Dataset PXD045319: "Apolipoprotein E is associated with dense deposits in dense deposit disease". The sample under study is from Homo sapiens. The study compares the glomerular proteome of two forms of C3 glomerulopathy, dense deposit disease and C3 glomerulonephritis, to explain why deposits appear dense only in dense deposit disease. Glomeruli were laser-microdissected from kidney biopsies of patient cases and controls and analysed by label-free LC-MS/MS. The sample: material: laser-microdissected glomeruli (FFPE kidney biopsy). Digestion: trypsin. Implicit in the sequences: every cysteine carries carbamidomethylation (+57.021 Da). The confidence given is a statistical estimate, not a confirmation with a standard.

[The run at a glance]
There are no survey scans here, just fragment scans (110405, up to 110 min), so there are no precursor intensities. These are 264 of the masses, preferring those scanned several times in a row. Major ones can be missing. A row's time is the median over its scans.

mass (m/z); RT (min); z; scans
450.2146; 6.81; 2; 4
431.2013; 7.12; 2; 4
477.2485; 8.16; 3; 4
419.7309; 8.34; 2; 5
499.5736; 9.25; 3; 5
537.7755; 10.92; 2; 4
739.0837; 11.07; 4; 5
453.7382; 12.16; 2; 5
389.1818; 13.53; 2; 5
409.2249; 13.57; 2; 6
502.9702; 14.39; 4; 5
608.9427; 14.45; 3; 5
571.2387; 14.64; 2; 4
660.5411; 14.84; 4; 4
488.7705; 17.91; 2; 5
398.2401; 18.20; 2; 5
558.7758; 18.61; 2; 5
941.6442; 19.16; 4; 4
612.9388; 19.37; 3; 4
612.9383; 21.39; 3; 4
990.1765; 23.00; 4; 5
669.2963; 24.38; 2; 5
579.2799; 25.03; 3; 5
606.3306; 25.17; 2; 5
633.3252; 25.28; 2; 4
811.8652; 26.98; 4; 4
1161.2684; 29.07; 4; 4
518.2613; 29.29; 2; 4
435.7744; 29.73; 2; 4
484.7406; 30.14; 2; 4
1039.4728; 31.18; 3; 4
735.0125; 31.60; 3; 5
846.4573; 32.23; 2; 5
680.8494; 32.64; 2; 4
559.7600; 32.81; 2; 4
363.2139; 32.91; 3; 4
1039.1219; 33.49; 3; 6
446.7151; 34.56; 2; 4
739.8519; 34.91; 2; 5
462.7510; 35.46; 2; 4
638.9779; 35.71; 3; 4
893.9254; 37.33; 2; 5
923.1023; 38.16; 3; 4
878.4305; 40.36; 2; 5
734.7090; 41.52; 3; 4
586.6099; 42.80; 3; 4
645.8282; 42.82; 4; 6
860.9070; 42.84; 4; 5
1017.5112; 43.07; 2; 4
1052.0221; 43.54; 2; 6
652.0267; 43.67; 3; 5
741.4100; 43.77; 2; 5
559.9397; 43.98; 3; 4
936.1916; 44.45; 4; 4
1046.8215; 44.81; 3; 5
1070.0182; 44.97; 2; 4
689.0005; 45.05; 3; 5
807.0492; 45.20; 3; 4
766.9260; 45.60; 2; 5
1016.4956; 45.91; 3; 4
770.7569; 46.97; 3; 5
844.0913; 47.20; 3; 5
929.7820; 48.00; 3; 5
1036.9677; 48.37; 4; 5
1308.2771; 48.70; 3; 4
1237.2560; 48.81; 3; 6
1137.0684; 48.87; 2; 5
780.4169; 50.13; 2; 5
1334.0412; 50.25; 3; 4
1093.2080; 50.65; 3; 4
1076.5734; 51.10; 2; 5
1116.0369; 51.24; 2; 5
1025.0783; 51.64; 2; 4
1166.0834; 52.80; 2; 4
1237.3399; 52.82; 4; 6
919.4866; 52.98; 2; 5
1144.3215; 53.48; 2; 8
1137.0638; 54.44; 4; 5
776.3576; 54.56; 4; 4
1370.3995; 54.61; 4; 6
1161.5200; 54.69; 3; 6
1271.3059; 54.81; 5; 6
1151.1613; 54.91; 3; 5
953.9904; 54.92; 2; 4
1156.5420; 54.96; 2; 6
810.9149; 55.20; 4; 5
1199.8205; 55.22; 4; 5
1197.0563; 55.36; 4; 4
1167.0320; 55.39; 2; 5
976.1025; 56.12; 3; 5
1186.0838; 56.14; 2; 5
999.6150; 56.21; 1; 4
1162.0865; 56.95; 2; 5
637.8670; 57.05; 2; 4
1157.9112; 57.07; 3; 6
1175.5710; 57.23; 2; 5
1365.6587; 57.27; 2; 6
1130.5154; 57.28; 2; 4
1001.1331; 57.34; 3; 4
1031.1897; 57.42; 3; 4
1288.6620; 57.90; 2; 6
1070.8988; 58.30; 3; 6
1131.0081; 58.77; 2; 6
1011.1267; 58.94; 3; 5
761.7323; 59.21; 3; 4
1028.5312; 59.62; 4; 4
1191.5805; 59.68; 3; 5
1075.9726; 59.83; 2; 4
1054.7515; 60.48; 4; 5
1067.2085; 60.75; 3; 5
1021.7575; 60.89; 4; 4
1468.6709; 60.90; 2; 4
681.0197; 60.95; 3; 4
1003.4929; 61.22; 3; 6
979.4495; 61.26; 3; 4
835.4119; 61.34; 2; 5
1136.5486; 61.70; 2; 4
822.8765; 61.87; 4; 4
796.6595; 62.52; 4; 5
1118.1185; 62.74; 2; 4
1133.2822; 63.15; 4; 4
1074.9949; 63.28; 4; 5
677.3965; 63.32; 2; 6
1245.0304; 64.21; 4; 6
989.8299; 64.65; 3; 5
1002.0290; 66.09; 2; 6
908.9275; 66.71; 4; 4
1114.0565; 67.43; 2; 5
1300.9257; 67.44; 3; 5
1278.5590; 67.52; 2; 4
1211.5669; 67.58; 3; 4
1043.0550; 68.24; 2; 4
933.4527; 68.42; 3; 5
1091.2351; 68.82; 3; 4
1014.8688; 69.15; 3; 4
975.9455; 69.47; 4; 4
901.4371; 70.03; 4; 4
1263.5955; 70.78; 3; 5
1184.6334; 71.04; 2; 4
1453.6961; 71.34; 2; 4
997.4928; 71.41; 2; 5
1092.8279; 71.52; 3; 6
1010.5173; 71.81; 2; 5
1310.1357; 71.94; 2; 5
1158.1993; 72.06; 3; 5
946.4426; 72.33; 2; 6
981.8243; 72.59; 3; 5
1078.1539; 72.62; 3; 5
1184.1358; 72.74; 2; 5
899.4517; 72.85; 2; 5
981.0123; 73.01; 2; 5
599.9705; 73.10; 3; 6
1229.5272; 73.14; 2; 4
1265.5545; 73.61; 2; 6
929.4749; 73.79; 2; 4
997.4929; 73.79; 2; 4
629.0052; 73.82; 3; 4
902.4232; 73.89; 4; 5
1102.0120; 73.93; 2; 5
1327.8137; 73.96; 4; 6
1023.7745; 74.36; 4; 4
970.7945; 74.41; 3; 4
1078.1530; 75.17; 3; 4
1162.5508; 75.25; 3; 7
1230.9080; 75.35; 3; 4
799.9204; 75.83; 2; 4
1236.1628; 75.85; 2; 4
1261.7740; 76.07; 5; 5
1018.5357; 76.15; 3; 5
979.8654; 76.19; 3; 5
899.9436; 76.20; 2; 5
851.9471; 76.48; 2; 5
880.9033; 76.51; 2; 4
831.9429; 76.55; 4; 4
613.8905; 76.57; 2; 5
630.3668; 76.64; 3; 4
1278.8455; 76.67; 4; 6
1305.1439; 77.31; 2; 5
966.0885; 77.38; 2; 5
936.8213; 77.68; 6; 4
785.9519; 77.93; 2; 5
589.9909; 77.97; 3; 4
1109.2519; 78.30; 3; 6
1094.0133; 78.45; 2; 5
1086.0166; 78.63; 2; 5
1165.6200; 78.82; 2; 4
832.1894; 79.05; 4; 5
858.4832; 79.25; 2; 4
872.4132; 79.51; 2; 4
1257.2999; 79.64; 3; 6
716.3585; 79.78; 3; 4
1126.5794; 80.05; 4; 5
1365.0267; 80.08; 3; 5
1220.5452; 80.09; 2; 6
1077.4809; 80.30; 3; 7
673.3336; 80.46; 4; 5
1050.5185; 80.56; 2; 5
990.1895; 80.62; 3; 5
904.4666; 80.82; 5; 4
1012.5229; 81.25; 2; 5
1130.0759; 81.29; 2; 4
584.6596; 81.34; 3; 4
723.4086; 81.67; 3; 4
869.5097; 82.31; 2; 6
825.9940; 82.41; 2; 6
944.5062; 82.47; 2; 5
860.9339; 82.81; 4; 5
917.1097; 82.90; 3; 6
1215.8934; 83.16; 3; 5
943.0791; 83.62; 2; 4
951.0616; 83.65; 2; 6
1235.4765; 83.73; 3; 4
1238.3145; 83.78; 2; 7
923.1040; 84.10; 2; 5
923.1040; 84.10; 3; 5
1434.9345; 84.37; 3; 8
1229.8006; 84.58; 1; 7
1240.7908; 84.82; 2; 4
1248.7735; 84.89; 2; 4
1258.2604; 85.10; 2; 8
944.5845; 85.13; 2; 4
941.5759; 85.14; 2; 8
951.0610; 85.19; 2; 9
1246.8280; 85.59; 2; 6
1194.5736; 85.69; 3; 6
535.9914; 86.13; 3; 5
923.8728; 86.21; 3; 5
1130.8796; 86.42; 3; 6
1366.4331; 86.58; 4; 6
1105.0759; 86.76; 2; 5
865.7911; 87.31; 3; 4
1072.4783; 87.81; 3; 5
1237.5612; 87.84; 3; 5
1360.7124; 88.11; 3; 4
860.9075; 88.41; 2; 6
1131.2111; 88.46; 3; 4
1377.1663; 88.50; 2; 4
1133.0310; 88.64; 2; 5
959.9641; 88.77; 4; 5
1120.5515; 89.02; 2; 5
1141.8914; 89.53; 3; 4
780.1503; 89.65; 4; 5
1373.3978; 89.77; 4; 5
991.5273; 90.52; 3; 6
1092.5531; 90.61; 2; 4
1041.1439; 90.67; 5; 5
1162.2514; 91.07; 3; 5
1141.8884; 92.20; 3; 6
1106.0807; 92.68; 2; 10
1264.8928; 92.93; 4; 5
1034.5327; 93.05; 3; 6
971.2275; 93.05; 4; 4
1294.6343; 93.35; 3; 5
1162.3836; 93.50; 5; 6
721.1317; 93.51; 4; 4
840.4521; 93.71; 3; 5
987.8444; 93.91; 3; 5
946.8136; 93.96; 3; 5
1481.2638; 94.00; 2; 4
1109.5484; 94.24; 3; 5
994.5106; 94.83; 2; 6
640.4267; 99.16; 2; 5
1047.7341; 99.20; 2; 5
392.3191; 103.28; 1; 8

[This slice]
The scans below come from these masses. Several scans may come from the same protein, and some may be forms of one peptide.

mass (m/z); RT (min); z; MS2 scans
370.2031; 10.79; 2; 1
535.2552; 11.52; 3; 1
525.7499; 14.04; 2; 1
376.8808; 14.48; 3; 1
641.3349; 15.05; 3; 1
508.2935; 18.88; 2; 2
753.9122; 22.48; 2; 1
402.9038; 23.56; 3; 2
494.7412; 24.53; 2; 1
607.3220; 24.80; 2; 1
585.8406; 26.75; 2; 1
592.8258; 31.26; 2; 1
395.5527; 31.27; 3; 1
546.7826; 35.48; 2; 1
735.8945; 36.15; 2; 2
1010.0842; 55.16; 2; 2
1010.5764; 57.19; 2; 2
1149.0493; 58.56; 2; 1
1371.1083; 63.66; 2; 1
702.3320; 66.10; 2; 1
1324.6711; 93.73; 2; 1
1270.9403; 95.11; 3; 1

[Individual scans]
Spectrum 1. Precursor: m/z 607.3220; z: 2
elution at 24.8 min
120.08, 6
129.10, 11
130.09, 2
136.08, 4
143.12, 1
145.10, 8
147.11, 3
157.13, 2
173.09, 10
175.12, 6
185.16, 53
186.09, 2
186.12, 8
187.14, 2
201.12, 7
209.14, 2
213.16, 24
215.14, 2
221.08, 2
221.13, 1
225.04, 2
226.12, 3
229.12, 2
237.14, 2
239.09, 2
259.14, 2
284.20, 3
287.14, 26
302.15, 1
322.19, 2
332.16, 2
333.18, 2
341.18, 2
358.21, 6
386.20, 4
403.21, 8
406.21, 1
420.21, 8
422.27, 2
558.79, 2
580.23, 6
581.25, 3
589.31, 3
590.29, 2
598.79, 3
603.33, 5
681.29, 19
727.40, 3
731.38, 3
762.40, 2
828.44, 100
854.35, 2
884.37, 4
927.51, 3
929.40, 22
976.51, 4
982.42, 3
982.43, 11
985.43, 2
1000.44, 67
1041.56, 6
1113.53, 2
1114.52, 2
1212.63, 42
Annotation: 828.44 [y7], 287.14 [b3], 173.09 [b2], 403.21 [y3], 145.10 [a2], 1041.56 [y9], 175.12 [y1], 603.33 [y5], 927.51 [y8], 731.38 [y6], 259.14 [a3], 406.21 [y7-17^2]
Plausible peptides: {"TANVPQTVPMR": "99%"}
Further peaks fit a co-eluting peptide: VIATFTCSGEK (2+), giving 147.11 [y1], 213.16 [b2], 284.20 [b3], 333.18 [y3], 420.21 [y4], 681.29 [y6], 929.40 [y8], 1000.44 [y9], 1113.53 [y10]

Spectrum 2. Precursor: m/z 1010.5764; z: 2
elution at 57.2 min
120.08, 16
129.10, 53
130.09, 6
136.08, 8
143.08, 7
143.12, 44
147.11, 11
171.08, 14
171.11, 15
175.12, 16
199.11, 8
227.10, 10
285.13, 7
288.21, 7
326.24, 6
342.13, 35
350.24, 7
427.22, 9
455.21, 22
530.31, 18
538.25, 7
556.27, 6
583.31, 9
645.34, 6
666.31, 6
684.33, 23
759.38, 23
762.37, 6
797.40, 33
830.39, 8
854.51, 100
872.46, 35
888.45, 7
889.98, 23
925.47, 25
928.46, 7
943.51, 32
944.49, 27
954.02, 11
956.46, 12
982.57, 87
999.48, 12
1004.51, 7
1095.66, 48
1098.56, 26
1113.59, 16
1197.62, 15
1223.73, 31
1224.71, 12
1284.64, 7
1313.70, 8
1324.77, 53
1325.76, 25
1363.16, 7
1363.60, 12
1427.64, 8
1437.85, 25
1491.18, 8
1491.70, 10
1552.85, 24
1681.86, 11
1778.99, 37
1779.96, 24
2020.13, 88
Annotation: 854.51 [y7], 982.57 [y8], 1324.77 [y11], 1095.66 [y9], 1778.99 [y15], 342.13 [internal PED], 1223.73 [y10], 1437.85 [y12], 1552.85 [y13], 684.33 [internal PEDITQ], 889.98 [y15^2], 455.21 [internal PEDI], 175.12 [y1], 954.02 [y16^2], 583.31 [b5], 288.21 [y2], 556.27 [internal PEDIT]
Plausible peptides: {"LKPEDITQIQPQ[Deamidated]QLVLR": "55%", "LKPEDITQIQPQQ[Deamidated]LVLR": "40%"}
The peaks do not settle the modification site.

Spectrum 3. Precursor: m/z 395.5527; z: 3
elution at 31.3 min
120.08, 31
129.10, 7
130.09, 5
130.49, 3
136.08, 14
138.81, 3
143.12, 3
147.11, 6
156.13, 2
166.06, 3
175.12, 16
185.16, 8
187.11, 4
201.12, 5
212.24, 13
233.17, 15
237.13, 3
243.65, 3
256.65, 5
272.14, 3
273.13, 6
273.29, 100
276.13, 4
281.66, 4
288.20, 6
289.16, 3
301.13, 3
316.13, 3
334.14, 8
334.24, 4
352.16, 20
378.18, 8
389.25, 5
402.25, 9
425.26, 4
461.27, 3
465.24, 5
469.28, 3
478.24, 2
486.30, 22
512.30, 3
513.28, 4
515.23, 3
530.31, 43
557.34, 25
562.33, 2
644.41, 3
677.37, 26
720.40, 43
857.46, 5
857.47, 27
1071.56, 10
Annotation: 720.40 [y6], 857.47 [y7], 557.34 [y5], 486.30 [y4], 352.16 [internal DVH], 175.12 [y1], 136.08 [imm Y], 1071.56 [y9], 288.20 [y2], 201.12 [a2], 465.24 [b4], 389.25 [y3], 469.28 [y4-17], 515.23 [internal DVHY], 243.65 [y4^2]
Plausible peptides: {"LDVHYAPTIR": "99%"}

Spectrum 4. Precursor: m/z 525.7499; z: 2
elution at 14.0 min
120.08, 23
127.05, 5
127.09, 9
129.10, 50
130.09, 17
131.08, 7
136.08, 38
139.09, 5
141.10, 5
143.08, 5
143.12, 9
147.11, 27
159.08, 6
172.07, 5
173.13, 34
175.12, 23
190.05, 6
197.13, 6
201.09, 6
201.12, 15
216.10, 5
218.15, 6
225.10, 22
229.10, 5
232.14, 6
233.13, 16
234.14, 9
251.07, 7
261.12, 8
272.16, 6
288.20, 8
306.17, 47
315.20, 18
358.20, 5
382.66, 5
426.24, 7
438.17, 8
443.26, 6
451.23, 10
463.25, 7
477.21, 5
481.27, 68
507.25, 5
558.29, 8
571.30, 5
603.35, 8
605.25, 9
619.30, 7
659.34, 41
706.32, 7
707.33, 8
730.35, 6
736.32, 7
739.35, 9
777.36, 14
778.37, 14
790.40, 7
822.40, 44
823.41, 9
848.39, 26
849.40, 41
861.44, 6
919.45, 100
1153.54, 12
Annotation: 919.45 [y8], 129.10 [y1-18], 822.40 [y7], 659.34 [y6], 136.08 [imm Y], 147.11 [y1], 315.20 [y3], 130.09 [y1-17], 201.12 [y2-17], 451.23 [y8-18^2], 605.25 [internal PYTDQ], 558.29 [y5], 426.24 [y4-17], 218.15 [y2], 443.26 [y4], 229.10 [b2]
Plausible peptides: {"MPYTDQPAK": "99%"}

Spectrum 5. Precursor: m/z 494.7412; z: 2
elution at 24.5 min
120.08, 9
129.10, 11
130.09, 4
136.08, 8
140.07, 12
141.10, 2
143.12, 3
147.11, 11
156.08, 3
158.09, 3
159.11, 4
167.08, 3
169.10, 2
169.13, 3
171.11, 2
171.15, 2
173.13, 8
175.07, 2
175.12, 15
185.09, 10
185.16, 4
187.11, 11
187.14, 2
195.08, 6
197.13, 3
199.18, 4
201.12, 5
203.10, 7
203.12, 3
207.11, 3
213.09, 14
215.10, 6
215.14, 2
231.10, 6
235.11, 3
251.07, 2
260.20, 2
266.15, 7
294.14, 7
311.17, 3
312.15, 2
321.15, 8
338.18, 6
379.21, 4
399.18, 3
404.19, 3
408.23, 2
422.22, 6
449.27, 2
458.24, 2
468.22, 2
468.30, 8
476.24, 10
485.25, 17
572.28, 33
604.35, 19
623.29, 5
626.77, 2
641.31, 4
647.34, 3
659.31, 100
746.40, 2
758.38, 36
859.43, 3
Annotation: 659.31 [y5], 758.38 [y6], 572.28 [y4], 485.25 [y3], 175.12 [y1], 213.09 [b2-18], 187.11 [internal VS], 120.08 [imm F], 173.13 [internal TV-28], 136.08 [imm Y], 321.15 [y2-17], 203.10 [a2], 231.10 [b2], 338.18 [y2], 201.12 [internal TV], 641.31 [y5-18], 159.11 [internal VS-28], 158.09 [y1-17], 859.43 [y7], 312.15 [b3-18], 169.10 [internal VS-18], 175.07 [internal SS]
Plausible peptides: {"ETVSSFYR": "99%"}

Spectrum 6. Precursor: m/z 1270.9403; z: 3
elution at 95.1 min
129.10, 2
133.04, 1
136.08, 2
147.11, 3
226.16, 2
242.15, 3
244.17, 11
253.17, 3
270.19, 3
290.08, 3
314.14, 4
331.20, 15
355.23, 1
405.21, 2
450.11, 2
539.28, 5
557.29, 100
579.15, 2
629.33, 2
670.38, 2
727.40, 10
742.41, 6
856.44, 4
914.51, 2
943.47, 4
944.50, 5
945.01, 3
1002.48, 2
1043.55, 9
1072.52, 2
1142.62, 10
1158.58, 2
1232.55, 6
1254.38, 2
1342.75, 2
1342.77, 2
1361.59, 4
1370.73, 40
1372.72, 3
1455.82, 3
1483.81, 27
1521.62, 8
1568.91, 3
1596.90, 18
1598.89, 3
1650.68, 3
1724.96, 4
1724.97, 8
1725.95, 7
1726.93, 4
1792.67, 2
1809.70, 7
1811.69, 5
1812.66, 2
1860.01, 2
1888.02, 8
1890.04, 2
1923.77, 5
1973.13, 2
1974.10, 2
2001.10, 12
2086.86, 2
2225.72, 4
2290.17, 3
Annotation: 557.29 [y5], 1370.73 [b12], 1483.81 [b13], 1596.90 [b14], 331.20 [y3], 2001.10 [b17], 244.17 [y2], 727.40 [y7], 1142.62 [b10], 1043.55 [b9], 1888.02 [b16], 1521.62 [y13], 1725.95 [b15 M+1], 1232.55 [y11], 742.41 [b13^2], 1923.77 [y16], 539.28 [y5-18], 943.47 [y9], 1724.96 [b15], 1361.59 [y12], 856.44 [y8], 314.14 [internal PES], 253.17 [b2-17], 1455.82 [a13], 2290.17 [b19], 270.19 [b2], 1568.91 [a14], 1650.68 [y14], 242.15 [internal LQ], 290.08 [internal CE], 147.11 [y1], 405.21 [internal LQY], 914.51 [b8], 579.15 [internal CECE], 670.38 [y6], 129.10 [y1-18], 1072.52 [y10], 450.11 [internal CEC], 2086.86 [y17], 226.16 [y2-18], 1792.67 [y15-18], 136.08 [imm Y], 133.04 [imm C(cam)], 355.23 [internal ILQ]
Plausible peptides: {"IRPLGFTEEVEVILQYICECECQ[Deamidated]SEGIPESPK": "99%"}

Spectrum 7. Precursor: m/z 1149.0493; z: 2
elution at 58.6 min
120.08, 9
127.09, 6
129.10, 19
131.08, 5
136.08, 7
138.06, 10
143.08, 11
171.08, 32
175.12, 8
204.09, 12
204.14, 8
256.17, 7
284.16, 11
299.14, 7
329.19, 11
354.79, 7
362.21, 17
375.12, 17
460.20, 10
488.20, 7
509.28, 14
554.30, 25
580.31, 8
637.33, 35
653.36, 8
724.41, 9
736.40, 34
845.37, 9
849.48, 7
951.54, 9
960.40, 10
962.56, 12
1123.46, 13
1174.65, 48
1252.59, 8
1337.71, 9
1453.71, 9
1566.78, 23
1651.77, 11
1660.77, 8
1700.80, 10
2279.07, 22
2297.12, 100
Annotation: 1174.65 [y12], 637.33 [y7], 736.40 [y8], 1566.78 [y15], 129.10 [y1-18], 375.12 [b4], 362.21 [y4], 509.28 [y5], 1123.46 [b10], 962.56 [y10], 460.20 [a5], 960.40 [b9], 1337.71 [y13], 845.37 [b8], 120.08 [imm F], 1660.77 [b15], 204.14 [y2], 580.31 [y6], 849.48 [y9], 488.20 [b5], 136.08 [imm Y]
Plausible peptides: {"GDSDIDKNDYPDLIVGAFGTGK": "99%"}

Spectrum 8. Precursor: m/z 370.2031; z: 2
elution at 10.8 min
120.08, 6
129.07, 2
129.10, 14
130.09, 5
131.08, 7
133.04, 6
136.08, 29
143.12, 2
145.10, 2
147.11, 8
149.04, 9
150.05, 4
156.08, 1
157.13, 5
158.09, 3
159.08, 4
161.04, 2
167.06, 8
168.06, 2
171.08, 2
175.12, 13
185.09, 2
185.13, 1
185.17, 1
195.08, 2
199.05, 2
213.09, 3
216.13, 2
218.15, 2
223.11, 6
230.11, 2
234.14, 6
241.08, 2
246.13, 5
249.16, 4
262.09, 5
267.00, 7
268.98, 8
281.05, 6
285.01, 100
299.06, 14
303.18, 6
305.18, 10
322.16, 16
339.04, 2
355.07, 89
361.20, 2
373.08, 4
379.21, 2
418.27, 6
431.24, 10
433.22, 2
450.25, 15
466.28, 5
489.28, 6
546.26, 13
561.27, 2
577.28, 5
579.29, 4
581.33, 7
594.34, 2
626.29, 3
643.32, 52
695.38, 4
Annotation: 136.08 [imm Y], 129.10 [y1-18], 305.18 [y3], 147.11 [y1], 581.33 [y5], 131.08 [a2], 234.14 [y2], 418.27 [y4], 130.09 [y1-17], 159.08 [b2], 361.20 [parent-18^2], 216.13 [y2-18]
Plausible peptides: {"GTYLASK": "90%"}

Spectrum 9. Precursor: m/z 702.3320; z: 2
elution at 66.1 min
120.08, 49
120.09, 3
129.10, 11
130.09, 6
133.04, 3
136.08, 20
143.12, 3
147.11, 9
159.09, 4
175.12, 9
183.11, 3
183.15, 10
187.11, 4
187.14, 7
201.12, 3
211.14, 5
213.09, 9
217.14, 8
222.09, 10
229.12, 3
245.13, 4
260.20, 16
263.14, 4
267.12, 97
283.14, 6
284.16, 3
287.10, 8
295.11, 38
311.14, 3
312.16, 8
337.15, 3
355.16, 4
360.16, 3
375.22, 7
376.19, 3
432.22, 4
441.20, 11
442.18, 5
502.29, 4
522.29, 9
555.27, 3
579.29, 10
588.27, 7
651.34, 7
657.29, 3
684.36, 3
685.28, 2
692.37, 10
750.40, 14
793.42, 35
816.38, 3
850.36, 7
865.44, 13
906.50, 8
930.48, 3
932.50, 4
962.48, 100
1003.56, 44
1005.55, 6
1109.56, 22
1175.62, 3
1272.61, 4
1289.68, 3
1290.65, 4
Annotation: 962.48 [y8], 267.12 [a2], 120.08 [imm F], 295.11 [b2], 1109.56 [y9], 136.08 [imm Y], 260.20 [y2], 750.40 [y6], 865.44 [y7], 441.20 [internal PDVE], 129.10 [y1-18], 147.11 [y1], 522.29 [y4], 213.09 [internal PD], 312.16 [internal PDV], 588.27 [internal PDVEF], 375.22 [y3], 651.34 [y5], 130.09 [y1-17], 283.14 [internal YF-28], 442.18 [b3], 1272.61 [y10], 201.12 [internal VE-28], 311.14 [internal YF], 376.19 [internal VEF], 555.27 [y9^2], 229.12 [internal VE]
Plausible peptides: {"MYFPDVEFDIK": "99%"}

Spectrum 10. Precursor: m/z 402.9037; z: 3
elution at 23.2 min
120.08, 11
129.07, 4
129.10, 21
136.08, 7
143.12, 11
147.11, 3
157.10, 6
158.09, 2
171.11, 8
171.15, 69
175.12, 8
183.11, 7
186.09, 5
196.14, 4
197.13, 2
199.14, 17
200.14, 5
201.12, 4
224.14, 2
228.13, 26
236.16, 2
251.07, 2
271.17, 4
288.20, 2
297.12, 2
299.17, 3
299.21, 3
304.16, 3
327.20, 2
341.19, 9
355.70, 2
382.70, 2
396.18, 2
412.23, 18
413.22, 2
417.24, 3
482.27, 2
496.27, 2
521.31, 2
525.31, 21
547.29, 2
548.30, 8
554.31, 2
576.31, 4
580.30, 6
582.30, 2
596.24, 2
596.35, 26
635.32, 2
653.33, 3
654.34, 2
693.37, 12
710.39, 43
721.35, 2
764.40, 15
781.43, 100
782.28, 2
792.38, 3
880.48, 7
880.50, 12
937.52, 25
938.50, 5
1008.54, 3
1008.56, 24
Annotation: 781.43 [y6], 129.10 [a2], 764.40 [y6-17], 175.12 [y1], 136.08 [imm Y], 157.10 [b2], 271.17 [y2-17], 304.16 [y5-18^2], 288.20 [y2], 382.70 [y6-17^2], 158.09 [y1-17], 554.31 [y10^2]
Plausible peptides: {"VGVGIRSSYIR": "95%"}

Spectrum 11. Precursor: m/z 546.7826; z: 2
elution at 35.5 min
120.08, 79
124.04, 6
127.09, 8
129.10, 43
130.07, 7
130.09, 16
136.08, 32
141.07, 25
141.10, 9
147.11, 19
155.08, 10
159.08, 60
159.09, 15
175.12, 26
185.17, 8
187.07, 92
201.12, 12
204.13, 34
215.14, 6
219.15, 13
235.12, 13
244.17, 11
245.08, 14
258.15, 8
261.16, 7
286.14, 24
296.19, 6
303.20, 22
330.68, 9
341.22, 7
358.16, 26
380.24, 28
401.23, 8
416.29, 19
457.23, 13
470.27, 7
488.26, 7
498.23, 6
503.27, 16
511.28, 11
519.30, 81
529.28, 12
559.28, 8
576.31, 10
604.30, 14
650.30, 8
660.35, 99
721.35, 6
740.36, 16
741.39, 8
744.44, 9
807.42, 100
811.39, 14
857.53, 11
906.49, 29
Annotation: 807.42 [y7], 660.35 [y6], 187.07 [b2], 120.08 [imm F], 159.08 [a2], 129.10 [y1-18], 204.13 [y2], 906.49 [y8], 358.16 [internal N[Deamidated]EL], 286.14 [b3], 303.20 [y3], 416.29 [y4], 147.11 [y1], 130.09 [y1-17], 245.08 [internal N[Deamidated]E], 457.23 [internal N[Deamidated]ELV], 330.68 [y6^2], 258.15 [a3]
Plausible peptides: {"GEVFN[Deamidated]ELVGK": "95%"}

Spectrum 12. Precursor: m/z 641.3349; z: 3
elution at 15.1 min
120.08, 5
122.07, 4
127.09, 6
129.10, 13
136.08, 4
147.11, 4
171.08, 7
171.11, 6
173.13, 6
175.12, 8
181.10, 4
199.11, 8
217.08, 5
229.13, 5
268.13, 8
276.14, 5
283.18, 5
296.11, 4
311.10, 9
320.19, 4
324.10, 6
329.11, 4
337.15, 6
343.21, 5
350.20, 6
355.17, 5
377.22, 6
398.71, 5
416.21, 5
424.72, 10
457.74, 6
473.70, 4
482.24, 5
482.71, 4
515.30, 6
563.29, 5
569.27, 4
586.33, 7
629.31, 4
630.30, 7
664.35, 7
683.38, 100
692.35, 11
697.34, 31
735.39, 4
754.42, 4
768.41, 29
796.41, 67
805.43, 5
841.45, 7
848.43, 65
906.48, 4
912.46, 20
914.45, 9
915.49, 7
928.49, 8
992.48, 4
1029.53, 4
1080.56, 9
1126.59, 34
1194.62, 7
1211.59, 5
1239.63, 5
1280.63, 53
Annotation: 683.38 [y7], 796.41 [b8], 1126.59 [y12], 697.34 [b7], 768.41 [a8], 199.11 [internal PT], 928.49 [y10], 175.12 [y1], 586.33 [y6], 841.45 [y9], 171.11 [internal PT-28], 350.20 [b4-18], 515.30 [y5], 276.14 [b6-18^2], 482.24 [b5], 343.21 [y3], 229.13 [y2-17], 398.71 [b8^2], 1239.63 [b13], 1029.53 [y11], 754.42 [y8], 569.27 [b6], 181.10 [internal PT-18]
Plausible peptides: {"RGPGNSQVPTSSAPAATPAR": "99%"}

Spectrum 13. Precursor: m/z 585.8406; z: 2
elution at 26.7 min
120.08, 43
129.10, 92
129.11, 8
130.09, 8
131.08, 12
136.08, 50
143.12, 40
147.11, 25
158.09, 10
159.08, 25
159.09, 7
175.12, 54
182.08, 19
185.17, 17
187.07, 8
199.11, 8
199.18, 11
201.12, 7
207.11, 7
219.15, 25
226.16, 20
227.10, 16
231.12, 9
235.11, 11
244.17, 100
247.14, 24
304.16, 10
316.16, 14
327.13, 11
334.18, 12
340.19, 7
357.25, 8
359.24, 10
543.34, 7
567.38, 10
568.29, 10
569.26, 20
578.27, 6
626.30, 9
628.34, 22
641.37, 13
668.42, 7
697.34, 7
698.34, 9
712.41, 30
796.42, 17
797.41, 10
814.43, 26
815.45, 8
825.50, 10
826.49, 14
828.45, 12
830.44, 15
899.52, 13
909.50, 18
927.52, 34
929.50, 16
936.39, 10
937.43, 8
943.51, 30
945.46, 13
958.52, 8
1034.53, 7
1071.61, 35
Annotation: none made
Plausible peptides: unknown

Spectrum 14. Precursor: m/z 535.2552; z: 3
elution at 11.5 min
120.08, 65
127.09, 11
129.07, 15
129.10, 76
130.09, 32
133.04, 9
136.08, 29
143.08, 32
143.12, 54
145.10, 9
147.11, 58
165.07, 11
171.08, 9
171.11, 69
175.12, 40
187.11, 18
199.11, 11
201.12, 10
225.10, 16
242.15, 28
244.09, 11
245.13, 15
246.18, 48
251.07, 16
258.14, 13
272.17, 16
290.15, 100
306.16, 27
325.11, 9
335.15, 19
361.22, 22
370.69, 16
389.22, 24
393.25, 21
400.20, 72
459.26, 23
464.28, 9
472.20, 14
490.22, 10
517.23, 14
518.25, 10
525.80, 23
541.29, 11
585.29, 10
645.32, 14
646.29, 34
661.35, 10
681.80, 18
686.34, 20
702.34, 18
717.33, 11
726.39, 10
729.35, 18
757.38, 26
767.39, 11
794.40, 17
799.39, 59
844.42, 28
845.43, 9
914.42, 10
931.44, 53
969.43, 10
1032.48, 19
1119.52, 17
Annotation: 171.11 [b2], 143.12 [a2], 931.44 [y8], 175.12 [y1], 646.29 [y12^2], 844.42 [y7], 242.15 [b3], 757.38 [y6], 686.34 [y5], 335.15 [y2], 681.80 [y13^2], 1119.52 [y10], 472.20 [y3], 717.33 [y14^2], 244.09 [internal AGD], 585.29 [y4], 914.42 [y8-17], 133.04 [imm C(cam)]
Plausible peptides: {"VAAAGDSTSSATLHCR": "99%"}

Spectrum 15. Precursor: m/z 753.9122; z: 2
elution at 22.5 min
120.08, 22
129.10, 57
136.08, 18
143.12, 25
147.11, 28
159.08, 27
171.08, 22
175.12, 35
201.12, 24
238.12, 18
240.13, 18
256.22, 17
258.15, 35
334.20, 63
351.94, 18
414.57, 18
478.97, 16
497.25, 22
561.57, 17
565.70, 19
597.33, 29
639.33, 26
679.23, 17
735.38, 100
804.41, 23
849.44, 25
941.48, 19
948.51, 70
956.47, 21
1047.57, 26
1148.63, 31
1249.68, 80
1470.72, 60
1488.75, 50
Annotation: 1249.68 [y11], 948.51 [y8], 129.10 [y1-18], 258.15 [b3], 1148.63 [y10], 147.11 [y1], 159.08 [b2], 136.08 [imm Y], 240.13 [b3-18]
Plausible peptides: {"SAVTTVVNPK[Methyl]YEGK": "65%", "SAVTTVVNPKYE[Methyl]GK": "15%"}
The peaks do not settle the modification site.

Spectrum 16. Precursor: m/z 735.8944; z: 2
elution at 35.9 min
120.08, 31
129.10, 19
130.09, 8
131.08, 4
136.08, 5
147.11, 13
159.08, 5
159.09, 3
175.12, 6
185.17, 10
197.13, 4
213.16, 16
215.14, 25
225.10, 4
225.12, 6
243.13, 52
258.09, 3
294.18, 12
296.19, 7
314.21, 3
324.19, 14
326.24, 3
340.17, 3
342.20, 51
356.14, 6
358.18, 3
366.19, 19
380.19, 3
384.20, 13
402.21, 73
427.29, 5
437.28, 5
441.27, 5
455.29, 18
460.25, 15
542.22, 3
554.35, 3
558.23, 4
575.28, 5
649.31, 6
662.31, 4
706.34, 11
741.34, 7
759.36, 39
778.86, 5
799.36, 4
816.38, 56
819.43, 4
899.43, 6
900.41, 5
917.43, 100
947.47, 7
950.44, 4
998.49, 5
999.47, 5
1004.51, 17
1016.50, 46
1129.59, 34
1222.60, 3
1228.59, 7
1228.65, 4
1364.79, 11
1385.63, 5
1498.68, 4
Annotation: 917.43 [y9], 816.38 [y8], 243.13 [b2], 342.20 [b3], 1016.50 [y10], 759.36 [y7], 1129.59 [y11], 215.14 [a2], 129.10 [y1-18], 455.29 [b4], 213.16 [internal LV], 460.25 [y4], 324.19 [b3-18], 147.11 [y1], 185.17 [internal LV-28], 130.09 [y1-17], 225.12 [b2-18], 999.47 [y10-17], 437.28 [b4-18], 998.49 [y10-18], 900.41 [y9-17], 159.08 [internal TG], 427.29 [a4], 575.28 [y5], 1228.65 [y12], 799.36 [y8-17], 131.08 [internal TG-28], 662.31 [y6], 554.35 [b5], 326.24 [internal LVL], 314.21 [a3], 380.19 [y7^2], 542.22 [internal PSDNQ]
Plausible peptides: {"ELVLVTGPSDNQAK": "99%"}

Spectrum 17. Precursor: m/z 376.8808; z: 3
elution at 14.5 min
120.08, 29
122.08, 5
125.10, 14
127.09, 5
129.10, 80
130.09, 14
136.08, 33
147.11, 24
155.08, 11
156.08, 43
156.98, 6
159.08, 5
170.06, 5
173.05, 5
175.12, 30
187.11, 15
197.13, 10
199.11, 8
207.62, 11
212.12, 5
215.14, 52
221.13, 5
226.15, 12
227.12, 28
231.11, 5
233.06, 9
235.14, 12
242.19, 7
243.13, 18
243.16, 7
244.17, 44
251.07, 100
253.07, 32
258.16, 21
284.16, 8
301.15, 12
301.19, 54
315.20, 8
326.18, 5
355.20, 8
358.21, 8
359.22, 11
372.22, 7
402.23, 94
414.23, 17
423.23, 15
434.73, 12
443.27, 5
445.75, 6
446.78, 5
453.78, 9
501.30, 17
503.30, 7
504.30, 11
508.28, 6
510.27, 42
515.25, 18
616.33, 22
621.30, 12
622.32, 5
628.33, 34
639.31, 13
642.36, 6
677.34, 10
Annotation: none made
Plausible peptides: no reliable match

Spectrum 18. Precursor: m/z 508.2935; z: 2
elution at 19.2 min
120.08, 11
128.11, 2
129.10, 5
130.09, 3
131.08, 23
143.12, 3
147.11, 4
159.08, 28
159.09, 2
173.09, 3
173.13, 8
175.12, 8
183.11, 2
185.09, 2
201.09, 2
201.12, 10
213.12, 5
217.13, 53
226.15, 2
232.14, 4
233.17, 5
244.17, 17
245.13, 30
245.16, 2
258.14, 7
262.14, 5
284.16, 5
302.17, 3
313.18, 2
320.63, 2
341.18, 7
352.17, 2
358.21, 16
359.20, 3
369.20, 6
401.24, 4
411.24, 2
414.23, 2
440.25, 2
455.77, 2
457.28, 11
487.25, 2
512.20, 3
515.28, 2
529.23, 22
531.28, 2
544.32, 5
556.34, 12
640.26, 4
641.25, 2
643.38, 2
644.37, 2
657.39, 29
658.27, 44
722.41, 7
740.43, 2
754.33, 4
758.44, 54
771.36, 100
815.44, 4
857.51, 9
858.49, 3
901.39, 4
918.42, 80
Annotation: 758.44 [y7], 657.39 [y6], 159.08 [b2], 131.08 [a2], 244.17 [y2], 358.21 [y3], 556.34 [y5], 457.28 [y4], 857.51 [y8], 258.14 [b3], 341.18 [b4-18], 129.10 [y1-18], 401.24 [internal VTTV], 147.11 [y1], 359.20 [b4], 130.09 [y1-17], 313.18 [internal VVN], 226.15 [y2-18], 740.43 [y7-18], 455.77 [y9-18^2], 414.23 [internal TVVN], 440.25 [y4-17]
Plausible peptides: {"SAVTTVVNPK": "99%"}

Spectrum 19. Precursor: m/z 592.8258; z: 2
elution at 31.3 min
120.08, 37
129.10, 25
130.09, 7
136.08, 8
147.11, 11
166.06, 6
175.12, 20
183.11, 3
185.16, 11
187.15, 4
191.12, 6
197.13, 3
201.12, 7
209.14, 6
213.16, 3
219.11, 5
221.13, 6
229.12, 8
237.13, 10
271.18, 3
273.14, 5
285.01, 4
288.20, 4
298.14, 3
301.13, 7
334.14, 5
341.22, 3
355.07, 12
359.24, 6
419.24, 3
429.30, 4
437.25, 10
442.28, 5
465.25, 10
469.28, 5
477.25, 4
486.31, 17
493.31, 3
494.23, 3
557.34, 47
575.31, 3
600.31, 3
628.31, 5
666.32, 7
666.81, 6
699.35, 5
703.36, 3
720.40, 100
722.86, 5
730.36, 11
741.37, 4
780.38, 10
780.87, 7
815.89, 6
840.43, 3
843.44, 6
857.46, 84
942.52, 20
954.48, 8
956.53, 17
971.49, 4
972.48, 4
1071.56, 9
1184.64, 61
The same neutral mass as scan 3, in a different charge state and at about the same time. Recurring here: that scan's b4, y1, y2, y4, y5, y6, y7 and y9.
Annotation: 720.40 [y6], 857.46 [y7], 1184.64 [parent], 557.34 [y5], 175.12 [y1], 486.31 [y4], 956.53 [y8], 237.13 [internal VH], 437.25 [a4], 465.25 [b4], 1071.56 [y9], 229.12 [b2], 136.08 [imm Y], 201.12 [a2], 301.13 [internal HY], 209.14 [internal VH-28], 273.14 [internal HY-28], 469.28 [y4-17], 628.31 [b5], 699.35 [b6], 288.20 [y2], 271.18 [y2-17], 840.43 [y7-17]
Plausible peptides: {"LDVHYAPTIR": "99%"}

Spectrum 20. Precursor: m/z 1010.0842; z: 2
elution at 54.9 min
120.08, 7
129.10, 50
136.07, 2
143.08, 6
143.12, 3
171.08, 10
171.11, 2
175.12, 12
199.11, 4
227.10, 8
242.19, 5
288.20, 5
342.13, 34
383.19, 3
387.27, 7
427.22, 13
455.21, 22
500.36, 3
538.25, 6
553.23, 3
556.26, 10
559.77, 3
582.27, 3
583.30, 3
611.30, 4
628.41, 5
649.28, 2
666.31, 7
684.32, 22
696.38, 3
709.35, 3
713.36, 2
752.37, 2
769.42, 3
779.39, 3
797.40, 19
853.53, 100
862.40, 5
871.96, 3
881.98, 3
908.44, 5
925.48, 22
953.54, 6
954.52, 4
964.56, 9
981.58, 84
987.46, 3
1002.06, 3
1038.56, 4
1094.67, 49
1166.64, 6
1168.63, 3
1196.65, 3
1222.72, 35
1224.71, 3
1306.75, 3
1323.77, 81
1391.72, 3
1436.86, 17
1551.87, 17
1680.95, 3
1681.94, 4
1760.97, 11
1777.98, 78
Annotation: 853.53 [y7], 981.58 [y8], 1323.77 [y11], 1777.98 [y15], 1094.67 [y9], 1222.72 [y10], 342.13 [internal PED], 684.32 [internal PEDITQ], 455.21 [internal PEDI], 1551.87 [y13], 1436.86 [y12], 175.12 [y1], 1760.97 [y15-17], 556.26 [internal PEDIT], 964.56 [y8-17], 227.10 [internal PE], 387.27 [y3], 1166.64 [b10], 953.54 [y16^2], 242.19 [b2], 628.41 [y5], 288.20 [y2], 199.11 [internal PE-28], 1038.56 [b9], 583.30 [b5], 696.38 [b6], 500.36 [y4], 1306.75 [y11-17], 1680.95 [y14]
Plausible peptides: {"LKPEDITQIQPQQLVLR": "99%"}

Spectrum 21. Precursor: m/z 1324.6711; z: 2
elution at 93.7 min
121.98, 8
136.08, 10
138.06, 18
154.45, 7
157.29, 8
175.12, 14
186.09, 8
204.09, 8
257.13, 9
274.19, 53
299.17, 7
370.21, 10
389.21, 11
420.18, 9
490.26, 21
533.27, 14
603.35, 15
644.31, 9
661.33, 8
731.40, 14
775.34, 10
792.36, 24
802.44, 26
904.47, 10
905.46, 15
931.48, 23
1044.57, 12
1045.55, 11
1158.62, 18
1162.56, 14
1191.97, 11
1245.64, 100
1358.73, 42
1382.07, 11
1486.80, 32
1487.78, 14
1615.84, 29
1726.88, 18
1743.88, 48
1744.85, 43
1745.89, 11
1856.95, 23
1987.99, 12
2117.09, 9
Annotation: 1743.88 [b16], 1615.84 [b15], 792.36 [y6], 1856.95 [b17], 1726.88 [b16-17], 905.46 [y7], 1162.56 [y9-18], 175.12 [y1], 775.34 [y6-17], 2117.09 [y18-18], 186.09 [b2], 299.17 [b3]
Plausible peptides: {"ANLQSLLSSLEAQLM[Oxidation]QIRSNMER": "40%"}

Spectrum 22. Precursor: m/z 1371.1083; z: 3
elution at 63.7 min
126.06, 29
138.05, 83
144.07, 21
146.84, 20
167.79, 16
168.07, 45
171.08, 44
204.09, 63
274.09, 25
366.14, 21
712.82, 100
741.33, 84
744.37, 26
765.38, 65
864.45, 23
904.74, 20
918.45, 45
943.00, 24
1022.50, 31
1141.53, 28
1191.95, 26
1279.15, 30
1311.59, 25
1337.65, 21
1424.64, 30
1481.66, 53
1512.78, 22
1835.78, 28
Annotation: none made
Plausible peptides: none found

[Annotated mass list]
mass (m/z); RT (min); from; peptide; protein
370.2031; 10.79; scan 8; GTYLASK; HSDL2
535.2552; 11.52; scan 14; VAAAGDSTSSATLHCR; NPHS1
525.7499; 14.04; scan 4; MPYTDQPAK; ITGA8
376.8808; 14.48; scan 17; not assigned; -
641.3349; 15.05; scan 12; RGPGNSQVPTSSAPAATPAR; DDN
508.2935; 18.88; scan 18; SAVTTVVNPK; ITGB1
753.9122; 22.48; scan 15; SAVTTVVNPK[Methyl]YEGK (uncertain); ITGB1, if the peptide is right
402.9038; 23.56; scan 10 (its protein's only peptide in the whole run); VGVGIRSSYIR; MCM5 (rests on one peptide)
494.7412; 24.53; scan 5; ETVSSFYR; NPHS1
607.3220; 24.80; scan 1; TANVPQTVPMR; YAP1
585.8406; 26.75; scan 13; not assigned; -
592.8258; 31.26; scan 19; LDVHYAPTIR; NPHS1
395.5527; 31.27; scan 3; LDVHYAPTIR; NPHS1
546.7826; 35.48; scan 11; GEVFN[Deamidated]ELVGK; ITGB1
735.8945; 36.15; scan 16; ELVLVTGPSDNQAK; NPHS1
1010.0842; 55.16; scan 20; LKPEDITQIQPQQLVLR; ITGB1
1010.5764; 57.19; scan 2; LKPEDITQIQPQ[Deamidated]QLVLR (site uncertain); ITGB1
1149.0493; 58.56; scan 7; GDSDIDKNDYPDLIVGAFGTGK; ITGA8
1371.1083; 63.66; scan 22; not assigned; -
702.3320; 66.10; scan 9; MYFPDVEFDIK; AHNAK
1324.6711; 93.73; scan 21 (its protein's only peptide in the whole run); ANLQSLLSSLEAQLM[Oxidation]QIRSNMER (only a guess); KRT20 (or a close relative), if the peptide is right (rests on one peptide)
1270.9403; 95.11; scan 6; IRPLGFTEEVEVILQYICECECQ[Deamidated]SEGIPESPK; ITGB1

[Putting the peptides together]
- Scans 2, 6, 11, 18 and 20: 4 peptides of Integrin beta-1 (ITGB1, P05556). These scans cover residues 106-122, 229-238, 445-476 and 785-794 of its 798 residues. Scan 15 may belong here too.
- Scans 3, 5, 14, 16 and 19: 4 peptides of Nephrin (NPHS1, O60500). These scans cover residues 512-525, 632-639, 734-743 and 849-864 of its 1241 residues.
- Scans 4 and 7: 2 peptides of Integrin alpha-8 (ITGA8, P53708). These scans cover residues 456-477 and 979-987 of its 1063 residues.